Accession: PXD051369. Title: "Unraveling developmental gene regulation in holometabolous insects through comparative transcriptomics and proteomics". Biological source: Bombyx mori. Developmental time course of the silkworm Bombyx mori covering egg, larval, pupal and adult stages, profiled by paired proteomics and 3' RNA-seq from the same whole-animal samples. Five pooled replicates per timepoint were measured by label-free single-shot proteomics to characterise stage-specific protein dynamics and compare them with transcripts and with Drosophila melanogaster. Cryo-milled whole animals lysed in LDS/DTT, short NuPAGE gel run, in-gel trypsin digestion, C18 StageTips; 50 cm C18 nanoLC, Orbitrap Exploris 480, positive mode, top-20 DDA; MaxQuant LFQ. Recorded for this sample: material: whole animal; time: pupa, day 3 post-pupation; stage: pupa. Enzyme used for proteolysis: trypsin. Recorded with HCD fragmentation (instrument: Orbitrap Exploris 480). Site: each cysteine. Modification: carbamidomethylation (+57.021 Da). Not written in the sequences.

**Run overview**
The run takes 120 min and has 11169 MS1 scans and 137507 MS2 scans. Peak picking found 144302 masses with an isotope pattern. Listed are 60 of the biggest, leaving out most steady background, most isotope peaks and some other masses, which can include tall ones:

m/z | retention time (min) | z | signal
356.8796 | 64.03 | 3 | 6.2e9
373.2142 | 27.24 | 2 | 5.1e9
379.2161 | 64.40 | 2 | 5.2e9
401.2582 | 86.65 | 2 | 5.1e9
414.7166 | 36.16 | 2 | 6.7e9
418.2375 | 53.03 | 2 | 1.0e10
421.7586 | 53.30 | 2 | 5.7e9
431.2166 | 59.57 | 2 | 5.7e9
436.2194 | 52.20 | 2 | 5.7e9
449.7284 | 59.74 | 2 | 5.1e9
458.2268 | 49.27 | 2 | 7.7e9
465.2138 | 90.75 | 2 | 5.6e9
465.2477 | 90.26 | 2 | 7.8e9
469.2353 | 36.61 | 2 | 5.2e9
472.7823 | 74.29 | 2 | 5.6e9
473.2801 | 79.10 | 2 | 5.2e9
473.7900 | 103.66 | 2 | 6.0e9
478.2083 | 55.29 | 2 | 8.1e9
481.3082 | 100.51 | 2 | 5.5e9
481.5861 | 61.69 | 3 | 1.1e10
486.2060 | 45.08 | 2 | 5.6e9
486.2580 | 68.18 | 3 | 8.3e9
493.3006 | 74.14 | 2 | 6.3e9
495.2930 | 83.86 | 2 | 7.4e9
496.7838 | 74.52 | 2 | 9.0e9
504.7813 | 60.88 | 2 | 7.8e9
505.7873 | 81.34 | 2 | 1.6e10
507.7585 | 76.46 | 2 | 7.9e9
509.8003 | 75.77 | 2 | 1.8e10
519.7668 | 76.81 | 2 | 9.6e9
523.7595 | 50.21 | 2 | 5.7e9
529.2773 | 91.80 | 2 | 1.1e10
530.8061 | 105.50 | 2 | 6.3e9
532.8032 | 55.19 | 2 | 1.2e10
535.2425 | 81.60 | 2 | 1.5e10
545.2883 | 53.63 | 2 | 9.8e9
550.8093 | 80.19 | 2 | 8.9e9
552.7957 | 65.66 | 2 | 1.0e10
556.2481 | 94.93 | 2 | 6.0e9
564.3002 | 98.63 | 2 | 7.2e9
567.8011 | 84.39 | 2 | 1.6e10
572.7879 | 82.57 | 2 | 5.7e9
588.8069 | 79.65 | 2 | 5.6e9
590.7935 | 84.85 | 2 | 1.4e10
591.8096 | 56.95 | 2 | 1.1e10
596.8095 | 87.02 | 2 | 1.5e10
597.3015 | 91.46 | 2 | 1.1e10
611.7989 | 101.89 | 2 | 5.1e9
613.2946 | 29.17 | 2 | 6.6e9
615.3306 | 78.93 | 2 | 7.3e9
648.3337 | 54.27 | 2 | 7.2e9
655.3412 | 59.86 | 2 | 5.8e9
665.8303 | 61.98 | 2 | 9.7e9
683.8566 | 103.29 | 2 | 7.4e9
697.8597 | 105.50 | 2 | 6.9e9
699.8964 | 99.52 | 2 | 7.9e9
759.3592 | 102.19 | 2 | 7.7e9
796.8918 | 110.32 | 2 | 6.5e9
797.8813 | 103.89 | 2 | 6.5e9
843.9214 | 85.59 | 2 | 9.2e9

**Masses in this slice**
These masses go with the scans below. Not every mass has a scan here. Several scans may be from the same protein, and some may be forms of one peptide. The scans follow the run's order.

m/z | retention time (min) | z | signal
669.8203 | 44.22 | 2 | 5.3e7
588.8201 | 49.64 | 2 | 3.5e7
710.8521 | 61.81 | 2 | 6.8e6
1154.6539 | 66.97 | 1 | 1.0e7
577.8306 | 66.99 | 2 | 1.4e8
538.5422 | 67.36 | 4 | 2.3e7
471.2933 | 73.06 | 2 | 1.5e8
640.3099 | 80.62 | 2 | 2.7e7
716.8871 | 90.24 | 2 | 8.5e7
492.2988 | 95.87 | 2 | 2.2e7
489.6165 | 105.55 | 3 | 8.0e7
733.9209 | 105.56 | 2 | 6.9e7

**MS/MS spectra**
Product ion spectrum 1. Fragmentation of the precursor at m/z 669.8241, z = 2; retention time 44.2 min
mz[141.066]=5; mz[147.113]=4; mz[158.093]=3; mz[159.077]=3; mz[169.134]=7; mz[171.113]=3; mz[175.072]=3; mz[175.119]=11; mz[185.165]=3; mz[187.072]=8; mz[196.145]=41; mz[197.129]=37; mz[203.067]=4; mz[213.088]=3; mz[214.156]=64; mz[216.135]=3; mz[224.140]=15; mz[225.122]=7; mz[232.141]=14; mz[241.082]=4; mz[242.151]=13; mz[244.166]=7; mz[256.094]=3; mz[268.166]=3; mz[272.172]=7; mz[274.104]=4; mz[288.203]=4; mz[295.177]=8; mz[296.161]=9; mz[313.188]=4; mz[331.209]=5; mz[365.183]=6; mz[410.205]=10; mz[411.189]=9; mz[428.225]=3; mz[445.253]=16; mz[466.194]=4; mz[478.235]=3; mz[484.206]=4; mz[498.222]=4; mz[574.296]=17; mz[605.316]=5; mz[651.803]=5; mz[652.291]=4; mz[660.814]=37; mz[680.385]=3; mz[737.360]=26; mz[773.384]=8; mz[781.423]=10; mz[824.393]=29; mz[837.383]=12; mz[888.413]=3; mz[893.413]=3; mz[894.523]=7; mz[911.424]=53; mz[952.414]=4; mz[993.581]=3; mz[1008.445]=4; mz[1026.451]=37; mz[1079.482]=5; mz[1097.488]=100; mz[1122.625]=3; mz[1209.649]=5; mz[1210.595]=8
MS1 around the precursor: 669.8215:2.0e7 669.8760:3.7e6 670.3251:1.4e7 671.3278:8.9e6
Peak identities: 175.119 y(1); 232.141 y(2); 331.209 y(3); 445.253 y(4); 574.296 y(5); 737.360 y(6); 824.393 y(7); 911.424 y(8); 1026.451 y(9); 1097.488 y(10); 242.151 b(2); 313.188 b(3); 158.093 y(1)-NH3; 428.225 y(4)-NH3; 893.413 y(8)-H2O; 1079.482 y(10)-H2O; 224.140 b(2)-H2O; 225.122 b(2)-NH3; 295.177 b(3)-H2O; 296.161 b(3)-NH3; 410.205 b(4)-H2O; 411.189 b(4)-NH3; 498.222 b(5)-NH3; 214.156 a(2); 660.814 precursor-H2O 2+; 159.077 AD-CO internal; 175.072 SS internal; 187.072 AD internal; 203.067 DS internal; 256.094 ADS-H2O internal; 274.104 ADS internal
Candidate sequences:
- QIADSSYENVGR | 0.90

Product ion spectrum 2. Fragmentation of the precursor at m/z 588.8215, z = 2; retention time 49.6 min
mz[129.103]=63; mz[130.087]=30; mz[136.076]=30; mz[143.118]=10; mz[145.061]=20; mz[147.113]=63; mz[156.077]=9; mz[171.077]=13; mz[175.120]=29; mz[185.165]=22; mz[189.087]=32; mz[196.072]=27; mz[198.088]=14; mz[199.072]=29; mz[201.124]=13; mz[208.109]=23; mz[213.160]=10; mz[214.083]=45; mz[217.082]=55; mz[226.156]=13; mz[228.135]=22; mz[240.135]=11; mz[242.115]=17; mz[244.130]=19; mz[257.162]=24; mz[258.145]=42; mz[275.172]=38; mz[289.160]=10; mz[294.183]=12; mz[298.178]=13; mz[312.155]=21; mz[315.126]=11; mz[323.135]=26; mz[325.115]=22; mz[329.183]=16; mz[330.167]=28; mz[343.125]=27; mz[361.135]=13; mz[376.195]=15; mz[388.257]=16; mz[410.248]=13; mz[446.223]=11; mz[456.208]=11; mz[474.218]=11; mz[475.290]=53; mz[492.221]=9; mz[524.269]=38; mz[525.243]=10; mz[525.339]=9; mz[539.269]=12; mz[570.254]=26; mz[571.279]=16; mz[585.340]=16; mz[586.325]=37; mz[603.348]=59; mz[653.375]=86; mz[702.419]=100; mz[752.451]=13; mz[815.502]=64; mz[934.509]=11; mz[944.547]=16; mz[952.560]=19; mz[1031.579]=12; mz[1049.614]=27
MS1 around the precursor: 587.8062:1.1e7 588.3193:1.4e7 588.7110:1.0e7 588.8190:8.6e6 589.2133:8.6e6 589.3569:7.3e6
Peak identities: 147.113 y(1); 275.172 y(2); 388.257 y(3); 475.290 y(4); 603.348 y(5); 702.419 y(6); 815.502 y(7); 944.547 y(8); 1031.579 y(9); 145.061 b(2); 361.135 b(4); 474.218 b(5); 129.103 y(1)-H2O; 130.087 y(1)-NH3; 257.162 y(2)-H2O; 258.145 y(2)-NH3; 585.340 y(5)-H2O; 586.325 y(5)-NH3; 214.083 b(3)-H2O; 343.125 b(4)-H2O; 456.208 b(5)-H2O; 446.223 a(5); 185.165 LV-CO internal; 189.087 SE-CO internal; 199.072 SE-H2O internal; 201.124 SI internal; 213.160 LV internal; 217.082 SE internal; 228.135 VQ internal; 312.155 SEL-H2O internal; 329.183 QSI internal; 330.167 SEL internal
Candidate sequences:
- GSSELVQSIQK as its M+1 isotope | 0.99

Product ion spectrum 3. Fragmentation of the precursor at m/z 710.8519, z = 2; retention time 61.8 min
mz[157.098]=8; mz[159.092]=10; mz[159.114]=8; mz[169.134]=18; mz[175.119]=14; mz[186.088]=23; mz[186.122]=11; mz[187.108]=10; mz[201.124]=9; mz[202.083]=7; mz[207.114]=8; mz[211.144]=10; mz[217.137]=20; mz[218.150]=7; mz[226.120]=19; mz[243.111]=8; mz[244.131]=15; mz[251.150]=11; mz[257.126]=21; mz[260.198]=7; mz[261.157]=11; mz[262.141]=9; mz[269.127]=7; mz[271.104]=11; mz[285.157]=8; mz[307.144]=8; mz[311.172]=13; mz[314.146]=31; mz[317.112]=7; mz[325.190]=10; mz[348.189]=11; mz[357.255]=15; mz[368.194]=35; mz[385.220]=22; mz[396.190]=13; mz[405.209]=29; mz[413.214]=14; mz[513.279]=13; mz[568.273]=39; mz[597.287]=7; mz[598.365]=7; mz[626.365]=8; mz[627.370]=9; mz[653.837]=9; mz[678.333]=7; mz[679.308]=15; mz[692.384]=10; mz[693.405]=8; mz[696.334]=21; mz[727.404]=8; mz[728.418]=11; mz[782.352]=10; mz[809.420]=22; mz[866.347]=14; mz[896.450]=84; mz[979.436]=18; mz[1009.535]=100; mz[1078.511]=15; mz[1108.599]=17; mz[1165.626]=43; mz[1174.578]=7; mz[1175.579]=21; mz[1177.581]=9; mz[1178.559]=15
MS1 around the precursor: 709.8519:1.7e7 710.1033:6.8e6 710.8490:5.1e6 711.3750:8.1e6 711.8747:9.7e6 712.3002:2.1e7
Peak identities: 866.347 y(7); 979.436 y(8); 1078.511 y(9); 1177.581 y(10); 157.098 b(2); 244.131 b(3); 226.120 b(3)-H2O; 325.190 b(4)-H2O
Candidate sequences:
- GVSVVICNGMQEK | 0.90
Probable co-eluting peptide: AGQGVISLQYGSNK [z=2] - 257.126 b(3); 261.157 y(2); 314.146 b(4); 348.189 y(3); 405.209 y(4); 413.214 b(5); 568.273 y(5); 696.334 y(6); 809.420 y(7); 896.450 y(8); 1009.535 y(9); 1165.626 y(11)

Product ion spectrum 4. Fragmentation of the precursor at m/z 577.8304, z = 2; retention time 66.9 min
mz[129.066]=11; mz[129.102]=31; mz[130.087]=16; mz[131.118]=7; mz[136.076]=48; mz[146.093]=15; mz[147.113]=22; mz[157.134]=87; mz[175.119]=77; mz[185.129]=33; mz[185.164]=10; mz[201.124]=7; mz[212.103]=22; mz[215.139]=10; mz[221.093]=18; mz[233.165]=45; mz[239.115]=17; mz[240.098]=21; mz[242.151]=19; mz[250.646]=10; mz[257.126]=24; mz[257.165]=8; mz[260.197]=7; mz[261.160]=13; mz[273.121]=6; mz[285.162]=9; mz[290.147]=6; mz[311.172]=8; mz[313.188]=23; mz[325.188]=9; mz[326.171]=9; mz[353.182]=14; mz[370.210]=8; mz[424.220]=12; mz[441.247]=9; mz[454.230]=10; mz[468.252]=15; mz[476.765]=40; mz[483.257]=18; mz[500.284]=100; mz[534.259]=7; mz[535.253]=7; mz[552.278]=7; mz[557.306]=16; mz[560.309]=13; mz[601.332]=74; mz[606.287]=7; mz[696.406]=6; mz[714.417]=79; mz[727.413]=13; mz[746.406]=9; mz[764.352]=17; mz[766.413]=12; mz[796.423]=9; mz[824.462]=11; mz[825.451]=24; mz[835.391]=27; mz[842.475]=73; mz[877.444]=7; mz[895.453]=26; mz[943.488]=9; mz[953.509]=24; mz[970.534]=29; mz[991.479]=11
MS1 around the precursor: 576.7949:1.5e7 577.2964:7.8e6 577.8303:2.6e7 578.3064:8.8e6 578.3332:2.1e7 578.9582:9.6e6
Peak identities: 175.119 y(1); 290.147 y(2); 500.284 y(4); 601.332 y(5); 714.417 y(6); 842.475 y(7); 970.534 y(8); 185.129 b(2); 313.188 b(3); 441.247 b(4); 273.121 y(2)-NH3; 483.257 y(4)-NH3; 696.406 y(6)-H2O; 824.462 y(7)-H2O; 825.451 y(7)-NH3; 953.509 y(8)-NH3; 476.765 y(8)-H2O 2+; 424.220 b(4)-NH3; 157.134 a(2); 215.139 LT internal; 242.151 LQ internal; 257.126 QQ internal; 326.171 PLD internal; 370.210 LQQ internal
Candidate sequences:
- ALQQLTPLDR | 0.99

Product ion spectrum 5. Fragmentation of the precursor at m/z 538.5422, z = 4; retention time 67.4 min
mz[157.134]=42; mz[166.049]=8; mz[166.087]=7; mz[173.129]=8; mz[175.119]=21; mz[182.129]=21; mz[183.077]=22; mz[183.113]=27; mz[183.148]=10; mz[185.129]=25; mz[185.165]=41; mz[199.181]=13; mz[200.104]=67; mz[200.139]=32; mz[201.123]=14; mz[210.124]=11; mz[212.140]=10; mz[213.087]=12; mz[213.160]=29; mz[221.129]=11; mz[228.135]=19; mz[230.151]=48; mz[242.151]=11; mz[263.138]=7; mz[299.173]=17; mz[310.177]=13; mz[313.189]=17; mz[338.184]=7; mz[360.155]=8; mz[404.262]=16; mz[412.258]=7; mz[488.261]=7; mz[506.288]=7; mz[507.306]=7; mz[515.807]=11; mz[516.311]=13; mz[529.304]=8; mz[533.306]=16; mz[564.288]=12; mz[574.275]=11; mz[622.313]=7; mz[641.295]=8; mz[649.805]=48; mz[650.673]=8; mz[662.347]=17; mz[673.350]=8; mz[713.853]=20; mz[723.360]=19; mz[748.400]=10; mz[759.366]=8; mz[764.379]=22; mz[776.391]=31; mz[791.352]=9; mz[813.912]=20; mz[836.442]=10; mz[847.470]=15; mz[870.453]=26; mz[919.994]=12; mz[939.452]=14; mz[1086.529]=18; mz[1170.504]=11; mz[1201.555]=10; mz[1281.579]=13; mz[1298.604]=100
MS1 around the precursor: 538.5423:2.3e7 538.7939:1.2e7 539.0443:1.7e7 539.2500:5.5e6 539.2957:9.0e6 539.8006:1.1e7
Peak identities: 404.262 y(3); 533.306 y(4); 662.347 y(5); 776.391 y(6); 939.452 y(7); 1086.529 y(8); 1201.555 y(9); 1298.604 y(10); 649.805 y(10) 2+; 713.853 y(11) 2+; 764.379 y(12) 2+; 813.912 y(13) 2+; 870.453 y(14) 2+; 919.994 y(15) 2+; 185.129 b(2); 313.189 b(3); 412.258 b(4); 759.366 y(6)-NH3; 1281.579 y(10)-NH3; 641.295 y(10)-NH3 2+; 157.134 a(2); 173.129 VT-CO internal; 183.113 VT-H2O internal; 185.165 VL-CO internal; 200.104 AQ internal; 200.139 QV-CO internal; 201.123 VT internal; 212.140 TK-H2O internal; 213.087 PD internal; 213.160 VL internal; 228.135 QV internal; 230.151 TK internal; 299.173 AQV internal; 360.155 PDF internal
Candidate sequences:
- IAQVLVTKPDFYNEETRK | 0.99

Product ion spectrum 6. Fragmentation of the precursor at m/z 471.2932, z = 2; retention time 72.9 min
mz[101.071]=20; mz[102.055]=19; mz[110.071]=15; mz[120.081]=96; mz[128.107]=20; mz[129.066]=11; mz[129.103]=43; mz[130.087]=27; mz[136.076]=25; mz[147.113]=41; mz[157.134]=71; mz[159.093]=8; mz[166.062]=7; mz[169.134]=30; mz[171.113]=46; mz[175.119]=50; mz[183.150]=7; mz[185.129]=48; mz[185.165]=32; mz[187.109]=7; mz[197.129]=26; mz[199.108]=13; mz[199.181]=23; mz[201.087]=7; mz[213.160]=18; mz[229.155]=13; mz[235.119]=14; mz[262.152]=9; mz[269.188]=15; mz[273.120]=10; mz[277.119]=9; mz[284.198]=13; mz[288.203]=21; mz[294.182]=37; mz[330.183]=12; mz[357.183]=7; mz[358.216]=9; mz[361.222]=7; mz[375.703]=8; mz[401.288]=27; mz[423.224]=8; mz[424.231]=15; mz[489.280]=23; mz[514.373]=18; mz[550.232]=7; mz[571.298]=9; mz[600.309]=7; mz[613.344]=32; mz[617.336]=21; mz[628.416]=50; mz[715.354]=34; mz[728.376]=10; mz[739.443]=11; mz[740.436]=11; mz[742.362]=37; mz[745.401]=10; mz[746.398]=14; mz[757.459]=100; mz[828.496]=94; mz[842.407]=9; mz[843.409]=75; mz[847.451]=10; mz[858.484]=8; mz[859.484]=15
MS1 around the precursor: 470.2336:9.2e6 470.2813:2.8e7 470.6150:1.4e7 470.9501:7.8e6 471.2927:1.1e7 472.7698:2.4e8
Peak identities: 175.119 y(1); 288.203 y(2); 401.288 y(3); 514.373 y(4); 628.416 y(5); 757.459 y(6); 828.496 y(7); 185.129 b(2); 739.443 y(6)-H2O; 740.436 y(6)-NH3; 157.134 a(2); 102.055 immonium E
Candidate sequences:
- LAENLILR | 0.99
Probable co-eluting peptide: VLAAPVLQQGAVSR [z=3] - 213.160 b(2); 262.152 y(2); 284.198 b(3); 361.222 y(3); 489.280 y(5); 617.336 y(6); 745.401 y(7); 858.484 y(8)

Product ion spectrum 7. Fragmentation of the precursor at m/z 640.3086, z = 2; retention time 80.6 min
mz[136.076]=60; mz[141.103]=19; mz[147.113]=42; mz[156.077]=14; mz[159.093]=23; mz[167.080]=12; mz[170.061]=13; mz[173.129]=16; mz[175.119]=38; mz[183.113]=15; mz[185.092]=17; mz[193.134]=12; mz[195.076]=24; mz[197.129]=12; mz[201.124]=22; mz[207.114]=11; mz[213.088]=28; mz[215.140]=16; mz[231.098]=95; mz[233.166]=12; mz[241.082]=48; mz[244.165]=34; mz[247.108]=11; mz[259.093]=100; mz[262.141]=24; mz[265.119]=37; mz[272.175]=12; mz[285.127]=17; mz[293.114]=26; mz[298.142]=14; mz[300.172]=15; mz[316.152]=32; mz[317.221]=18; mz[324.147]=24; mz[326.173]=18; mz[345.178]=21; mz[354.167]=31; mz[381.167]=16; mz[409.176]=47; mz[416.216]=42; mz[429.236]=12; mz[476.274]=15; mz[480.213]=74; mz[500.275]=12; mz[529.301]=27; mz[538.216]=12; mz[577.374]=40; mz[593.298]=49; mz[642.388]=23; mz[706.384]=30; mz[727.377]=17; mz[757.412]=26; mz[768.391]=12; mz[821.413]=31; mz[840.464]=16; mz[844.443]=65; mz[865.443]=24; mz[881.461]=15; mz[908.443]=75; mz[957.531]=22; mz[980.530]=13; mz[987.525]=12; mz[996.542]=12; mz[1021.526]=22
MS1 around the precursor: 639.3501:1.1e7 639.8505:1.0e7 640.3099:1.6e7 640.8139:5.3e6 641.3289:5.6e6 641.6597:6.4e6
Peak identities: 147.113 y(1); 262.141 y(2); 409.176 y(3); 480.213 y(4); 593.298 y(5); 706.384 y(6); 821.413 y(7); 908.443 y(8); 1021.526 y(9); 259.093 b(2); 416.216 y(4)-CH4SO; 529.301 y(5)-CH4SO; 642.388 y(6)-CH4SO; 345.178 y(6)-NH3 2+; 757.412 y(7)-CH4SO; 844.443 y(8)-CH4SO; 957.531 y(9)-CH4SO; 241.082 b(2)-H2O; 354.167 b(3)-H2O; 231.098 a(2); 298.142 ISD-H2O internal; 316.152 ISD internal; 429.236 ISDL internal
Candidate sequences:
- EEISDLLAM(ox)DK | 0.99

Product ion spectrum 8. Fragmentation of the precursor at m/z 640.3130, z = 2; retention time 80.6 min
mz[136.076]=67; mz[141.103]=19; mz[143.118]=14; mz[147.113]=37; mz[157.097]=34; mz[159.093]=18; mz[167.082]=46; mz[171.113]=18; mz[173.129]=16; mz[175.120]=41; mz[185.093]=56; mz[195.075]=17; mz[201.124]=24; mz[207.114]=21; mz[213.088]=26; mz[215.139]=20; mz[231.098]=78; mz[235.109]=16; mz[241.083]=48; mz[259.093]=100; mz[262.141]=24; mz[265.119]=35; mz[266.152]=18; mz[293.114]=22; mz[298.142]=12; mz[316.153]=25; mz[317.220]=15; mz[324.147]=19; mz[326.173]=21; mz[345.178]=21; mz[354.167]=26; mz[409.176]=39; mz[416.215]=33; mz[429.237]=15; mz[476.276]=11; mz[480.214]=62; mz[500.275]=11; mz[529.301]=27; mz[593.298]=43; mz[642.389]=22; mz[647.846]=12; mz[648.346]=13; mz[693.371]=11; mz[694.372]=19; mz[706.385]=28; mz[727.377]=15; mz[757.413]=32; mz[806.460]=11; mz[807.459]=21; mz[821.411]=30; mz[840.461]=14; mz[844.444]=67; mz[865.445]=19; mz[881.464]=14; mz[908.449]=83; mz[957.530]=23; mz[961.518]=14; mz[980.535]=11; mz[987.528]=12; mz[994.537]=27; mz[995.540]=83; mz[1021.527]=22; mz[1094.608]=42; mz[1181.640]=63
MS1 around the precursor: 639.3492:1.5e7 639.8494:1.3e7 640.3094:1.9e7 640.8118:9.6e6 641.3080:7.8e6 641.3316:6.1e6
The same precursor as scan 7 and at about the same time. The peaks in common include scan 7's y(2), y(3), y(4), y(5), y(6), y(7), y(8) and y(9).
Peak identities: 147.113 y(1); 262.141 y(2); 409.176 y(3); 480.214 y(4); 593.298 y(5); 706.385 y(6); 821.411 y(7); 908.449 y(8); 1021.527 y(9); 259.093 b(2); 416.215 y(4)-CH4SO; 529.301 y(5)-CH4SO; 642.389 y(6)-CH4SO; 345.178 y(6)-NH3 2+; 757.413 y(7)-CH4SO; 844.444 y(8)-CH4SO; 957.530 y(9)-CH4SO; 241.083 b(2)-H2O; 354.167 b(3)-H2O; 231.098 a(2); 298.142 ISD-H2O internal; 316.153 ISD internal; 429.237 ISDL internal
Candidate sequences:
- EEISDLLAM(ox)DK | 0.90

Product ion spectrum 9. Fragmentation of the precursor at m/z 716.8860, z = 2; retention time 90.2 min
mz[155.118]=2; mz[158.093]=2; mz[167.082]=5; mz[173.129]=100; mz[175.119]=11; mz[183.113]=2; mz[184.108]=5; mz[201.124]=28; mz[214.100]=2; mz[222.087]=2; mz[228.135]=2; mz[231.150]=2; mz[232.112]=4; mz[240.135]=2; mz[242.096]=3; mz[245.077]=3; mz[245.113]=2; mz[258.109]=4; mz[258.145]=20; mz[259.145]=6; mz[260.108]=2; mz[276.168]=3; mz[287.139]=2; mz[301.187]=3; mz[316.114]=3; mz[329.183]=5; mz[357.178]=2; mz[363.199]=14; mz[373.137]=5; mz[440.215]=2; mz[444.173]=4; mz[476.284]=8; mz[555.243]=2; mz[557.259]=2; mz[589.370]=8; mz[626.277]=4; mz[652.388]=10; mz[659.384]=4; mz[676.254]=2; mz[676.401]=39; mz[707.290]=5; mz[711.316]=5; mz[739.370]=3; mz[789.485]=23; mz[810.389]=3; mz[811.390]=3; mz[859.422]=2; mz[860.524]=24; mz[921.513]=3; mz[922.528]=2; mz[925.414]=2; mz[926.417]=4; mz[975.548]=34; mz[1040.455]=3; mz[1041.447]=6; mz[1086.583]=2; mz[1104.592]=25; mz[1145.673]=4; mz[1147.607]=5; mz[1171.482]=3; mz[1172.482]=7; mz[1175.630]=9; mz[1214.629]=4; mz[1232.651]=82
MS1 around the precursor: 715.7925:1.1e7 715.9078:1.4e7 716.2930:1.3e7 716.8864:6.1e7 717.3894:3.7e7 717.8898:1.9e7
Peak identities: 175.119 y(1); 276.168 y(2); 363.199 y(3); 476.284 y(4); 589.370 y(5); 676.401 y(6); 789.485 y(7); 860.524 y(8); 975.548 y(9); 1104.592 y(10); 1175.630 y(11); 1232.651 y(12); 201.124 b(2); 258.145 b(3); 329.183 b(4); 158.093 y(1)-NH3; 1086.583 y(10)-H2O; 183.113 b(2)-H2O; 240.135 b(3)-H2O; 440.215 b(5)-H2O; 555.243 b(6)-H2O; 626.277 b(7)-H2O; 739.370 b(8)-H2O; 173.129 a(2); 301.187 a(4); 228.135 VGA internal; 245.077 ED internal; 258.109 GAE internal; 316.114 AED internal; 357.178 VGAE internal; 373.137 GAED internal
Candidate sequences:
- TVGAEDAISLISTR | 0.99
Probable co-eluting peptide: QMMDDVEM(ox)M(ox)IR [z=2] - 260.108 b(2); 711.316 y(5); 810.389 y(6); 925.414 y(7); 1171.482 y(9)

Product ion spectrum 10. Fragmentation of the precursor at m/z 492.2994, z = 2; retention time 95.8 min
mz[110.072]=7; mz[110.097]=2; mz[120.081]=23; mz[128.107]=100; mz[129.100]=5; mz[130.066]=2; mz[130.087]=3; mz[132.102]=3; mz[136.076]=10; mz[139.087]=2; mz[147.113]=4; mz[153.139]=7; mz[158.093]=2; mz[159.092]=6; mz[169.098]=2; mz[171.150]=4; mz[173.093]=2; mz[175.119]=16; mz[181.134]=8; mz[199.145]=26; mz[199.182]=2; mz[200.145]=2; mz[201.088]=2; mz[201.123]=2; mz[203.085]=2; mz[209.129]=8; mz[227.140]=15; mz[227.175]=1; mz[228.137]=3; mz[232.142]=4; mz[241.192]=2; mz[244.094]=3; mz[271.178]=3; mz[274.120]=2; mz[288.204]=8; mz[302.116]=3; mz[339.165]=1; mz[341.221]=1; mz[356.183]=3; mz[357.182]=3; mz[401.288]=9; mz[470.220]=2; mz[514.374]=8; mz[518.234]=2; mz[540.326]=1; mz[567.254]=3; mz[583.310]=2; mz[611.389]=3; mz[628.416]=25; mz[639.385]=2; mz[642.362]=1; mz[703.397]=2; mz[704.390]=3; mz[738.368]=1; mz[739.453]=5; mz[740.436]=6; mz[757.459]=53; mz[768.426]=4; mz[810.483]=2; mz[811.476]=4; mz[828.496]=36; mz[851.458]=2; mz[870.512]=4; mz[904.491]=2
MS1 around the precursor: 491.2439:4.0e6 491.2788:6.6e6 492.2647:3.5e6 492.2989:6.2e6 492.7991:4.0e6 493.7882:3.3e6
Relative to scan 6, this peptide measures about 42.01 Da heavier. The peaks in common include that scan's y(1), y(2), y(3), y(4), y(5), y(6) and y(7). Shifted by that mass: scan 6's b(2) to 227.140.
Peak identities: 175.119 y(1); 288.204 y(2); 401.288 y(3); 514.374 y(4); 628.416 y(5); 757.459 y(6); 828.496 y(7); 227.140 b(2); 356.183 b(3); 583.310 b(5); 158.093 y(1)-NH3; 271.178 y(2)-NH3; 611.389 y(5)-NH3; 739.453 y(6)-H2O; 740.436 y(6)-NH3; 810.483 y(7)-H2O; 811.476 y(7)-NH3; 209.129 b(2)-H2O; 128.107 a(1); 199.145 a(2); 173.093 AE-CO internal; 199.182 LI-CO internal; 201.088 AE internal; 227.175 LI internal; 228.137 NL internal; 244.094 EN internal; 341.221 NLI internal
Candidate sequences:
- (ac)-LAENLILR | 0.75

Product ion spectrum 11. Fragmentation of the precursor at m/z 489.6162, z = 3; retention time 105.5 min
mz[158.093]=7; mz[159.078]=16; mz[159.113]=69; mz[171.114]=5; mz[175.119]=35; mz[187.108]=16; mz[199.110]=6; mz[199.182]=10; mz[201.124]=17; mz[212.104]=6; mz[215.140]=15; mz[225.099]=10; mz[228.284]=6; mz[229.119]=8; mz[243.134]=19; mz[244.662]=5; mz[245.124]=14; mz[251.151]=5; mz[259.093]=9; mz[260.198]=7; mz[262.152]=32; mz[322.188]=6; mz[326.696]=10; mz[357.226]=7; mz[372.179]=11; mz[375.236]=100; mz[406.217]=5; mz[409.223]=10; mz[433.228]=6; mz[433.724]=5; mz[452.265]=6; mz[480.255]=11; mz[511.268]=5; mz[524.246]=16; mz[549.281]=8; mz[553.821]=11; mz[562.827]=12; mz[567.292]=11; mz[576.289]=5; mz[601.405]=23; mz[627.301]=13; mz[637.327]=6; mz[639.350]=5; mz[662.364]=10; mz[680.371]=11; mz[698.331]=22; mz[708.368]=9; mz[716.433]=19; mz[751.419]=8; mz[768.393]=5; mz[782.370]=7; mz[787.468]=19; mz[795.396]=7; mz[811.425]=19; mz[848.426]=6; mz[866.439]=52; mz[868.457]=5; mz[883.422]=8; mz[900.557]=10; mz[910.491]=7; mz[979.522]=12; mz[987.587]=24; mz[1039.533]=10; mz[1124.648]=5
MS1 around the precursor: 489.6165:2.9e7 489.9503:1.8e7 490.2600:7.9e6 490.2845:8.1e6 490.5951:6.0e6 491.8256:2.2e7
Peak identities: 175.119 y(1); 262.152 y(2); 375.236 y(3); 244.662 y(4) 2+; 601.405 y(5); 716.433 y(6); 787.468 y(7); 900.557 y(8); 987.587 y(9); 1124.648 y(10); 562.827 y(10) 2+; 159.078 b(2); 480.255 b(5); 567.292 b(6); 680.371 b(7); 751.419 b(8); 866.439 b(9); 433.724 b(9) 2+; 979.522 b(10); 158.093 y(1)-NH3; 245.124 y(2)-NH3; 357.226 y(3)-H2O; 553.821 y(10)-H2O 2+; 212.104 b(3)-H2O; 549.281 b(6)-H2O; 662.364 b(7)-H2O; 848.426 b(9)-H2O; 452.265 a(5); 201.124 SL internal; 225.099 HS internal; 229.119 DL internal; 251.151 IH internal; 322.188 AIH internal; 409.223 SAIH internal
Candidate sequences:
- ASAIHSLADLLLSR | 0.99
Probable co-eluting peptide: SVLEEVIAHWER [z=3] - 187.108 b(2); 627.301 y(4); 811.425 y(6); 910.491 y(7); 1039.533 y(8)

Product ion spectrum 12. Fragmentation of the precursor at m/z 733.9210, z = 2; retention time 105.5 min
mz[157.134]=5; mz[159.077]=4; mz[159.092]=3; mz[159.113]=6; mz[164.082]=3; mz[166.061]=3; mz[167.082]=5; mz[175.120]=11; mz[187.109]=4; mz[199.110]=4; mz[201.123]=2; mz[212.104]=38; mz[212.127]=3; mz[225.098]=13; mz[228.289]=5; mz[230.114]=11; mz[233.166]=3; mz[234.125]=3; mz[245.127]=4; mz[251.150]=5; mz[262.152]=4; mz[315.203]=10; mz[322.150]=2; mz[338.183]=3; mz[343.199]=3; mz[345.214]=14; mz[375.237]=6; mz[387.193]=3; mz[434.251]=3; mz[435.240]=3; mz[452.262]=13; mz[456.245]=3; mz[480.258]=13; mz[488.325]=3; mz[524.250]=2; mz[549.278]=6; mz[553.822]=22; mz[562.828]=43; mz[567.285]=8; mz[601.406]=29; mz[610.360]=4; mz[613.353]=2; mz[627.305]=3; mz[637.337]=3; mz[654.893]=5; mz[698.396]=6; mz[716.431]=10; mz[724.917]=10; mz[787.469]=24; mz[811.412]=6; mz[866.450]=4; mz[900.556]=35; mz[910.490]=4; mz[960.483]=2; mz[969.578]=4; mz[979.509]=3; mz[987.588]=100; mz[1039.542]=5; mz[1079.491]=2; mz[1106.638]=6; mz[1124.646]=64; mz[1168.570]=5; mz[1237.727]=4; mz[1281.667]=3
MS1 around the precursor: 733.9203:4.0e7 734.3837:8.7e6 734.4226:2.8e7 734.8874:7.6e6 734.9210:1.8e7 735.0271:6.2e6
The same neutral mass as scan 11, at another charge and at about the same time. Shared peaks include scan 11's y(3), y(5), y(6), y(7), y(8), y(9), y(10) and y(10) 2+.
Peak identities: 175.120 y(1); 262.152 y(2); 375.237 y(3); 488.325 y(4); 601.406 y(5); 716.431 y(6); 787.469 y(7); 900.556 y(8); 987.588 y(9); 1124.646 y(10); 562.828 y(10) 2+; 1237.727 y(11); 654.893 y(12) 2+; 698.396 y(13) 2+; 159.077 b(2); 230.114 b(3); 343.199 b(4); 480.258 b(5); 567.285 b(6); 866.450 b(9); 245.127 y(2)-NH3; 969.578 y(9)-H2O; 1106.638 y(10)-H2O; 553.822 y(10)-H2O 2+; 610.360 y(11)-H2O 2+; 212.104 b(3)-H2O; 549.278 b(6)-H2O; 315.203 a(4); 452.262 a(5); 724.917 precursor-H2O 2+; 201.123 SL internal; 225.098 HS internal; 251.150 IH internal; 338.183 IHS internal
Candidate sequences:
- ASAIHSLADLLLSR | 0.99
Probable co-eluting peptide: SVLEEVIAHWER [z=2] - 187.109 b(2); 627.305 y(4); 910.490 y(7); 1039.542 y(8); 1281.667 y(10)

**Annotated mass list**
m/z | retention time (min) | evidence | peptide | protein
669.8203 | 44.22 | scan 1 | QIADSSYENVGR | Delta-1-pyrroline-5-carboxylate synthase (A0A8R2AMG8)
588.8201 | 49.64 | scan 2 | GSSELVQSIQK as its M+1 isotope | Delta-1-pyrroline-5-carboxylate synthase (A0A8R2AMG8)
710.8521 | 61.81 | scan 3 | GVSVVICNGMQEK | Delta-1-pyrroline-5-carboxylate synthase (A0A8R2AMG8)
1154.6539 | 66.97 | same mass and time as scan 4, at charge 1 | ALQQLTPLDR | Delta-1-pyrroline-5-carboxylate synthase (A0A8R2AMG8)
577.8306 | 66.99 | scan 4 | ALQQLTPLDR | Delta-1-pyrroline-5-carboxylate synthase (A0A8R2AMG8)
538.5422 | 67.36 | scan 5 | IAQVLVTKPDFYNEETRK | Delta-1-pyrroline-5-carboxylate synthase (A0A8R2AMG8)
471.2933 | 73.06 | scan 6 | LAENLILR | Delta-1-pyrroline-5-carboxylate synthase (A0A8R2AMG8)
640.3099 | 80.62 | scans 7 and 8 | EEISDLLAM(ox)DK | Delta-1-pyrroline-5-carboxylate synthase (A0A8R2AMG8)
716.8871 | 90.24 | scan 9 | TVGAEDAISLISTR | Delta-1-pyrroline-5-carboxylate synthase (A0A8R2AMG8)
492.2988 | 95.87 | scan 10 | (ac)-LAENLILR (uncertain) | Delta-1-pyrroline-5-carboxylate synthase (A0A8R2AMG8), if the peptide is right
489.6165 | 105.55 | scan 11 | ASAIHSLADLLLSR | Delta-1-pyrroline-5-carboxylate synthase (A0A8R2AMG8)
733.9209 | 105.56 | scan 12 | ASAIHSLADLLLSR | Delta-1-pyrroline-5-carboxylate synthase (A0A8R2AMG8)

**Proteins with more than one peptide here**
- Scans 1, 2, 3, 4, 5, 6, 7, 8, 9, 11 and 12: 9 peptides of Delta-1-pyrroline-5-carboxylate synthase (A0A8R2AMG8). These scans cover residues 181-198, 323-335, 374-397, 441-452, 459-466, 525-549 and 558-568 of its 788 residues. Scan 10 may belong here too.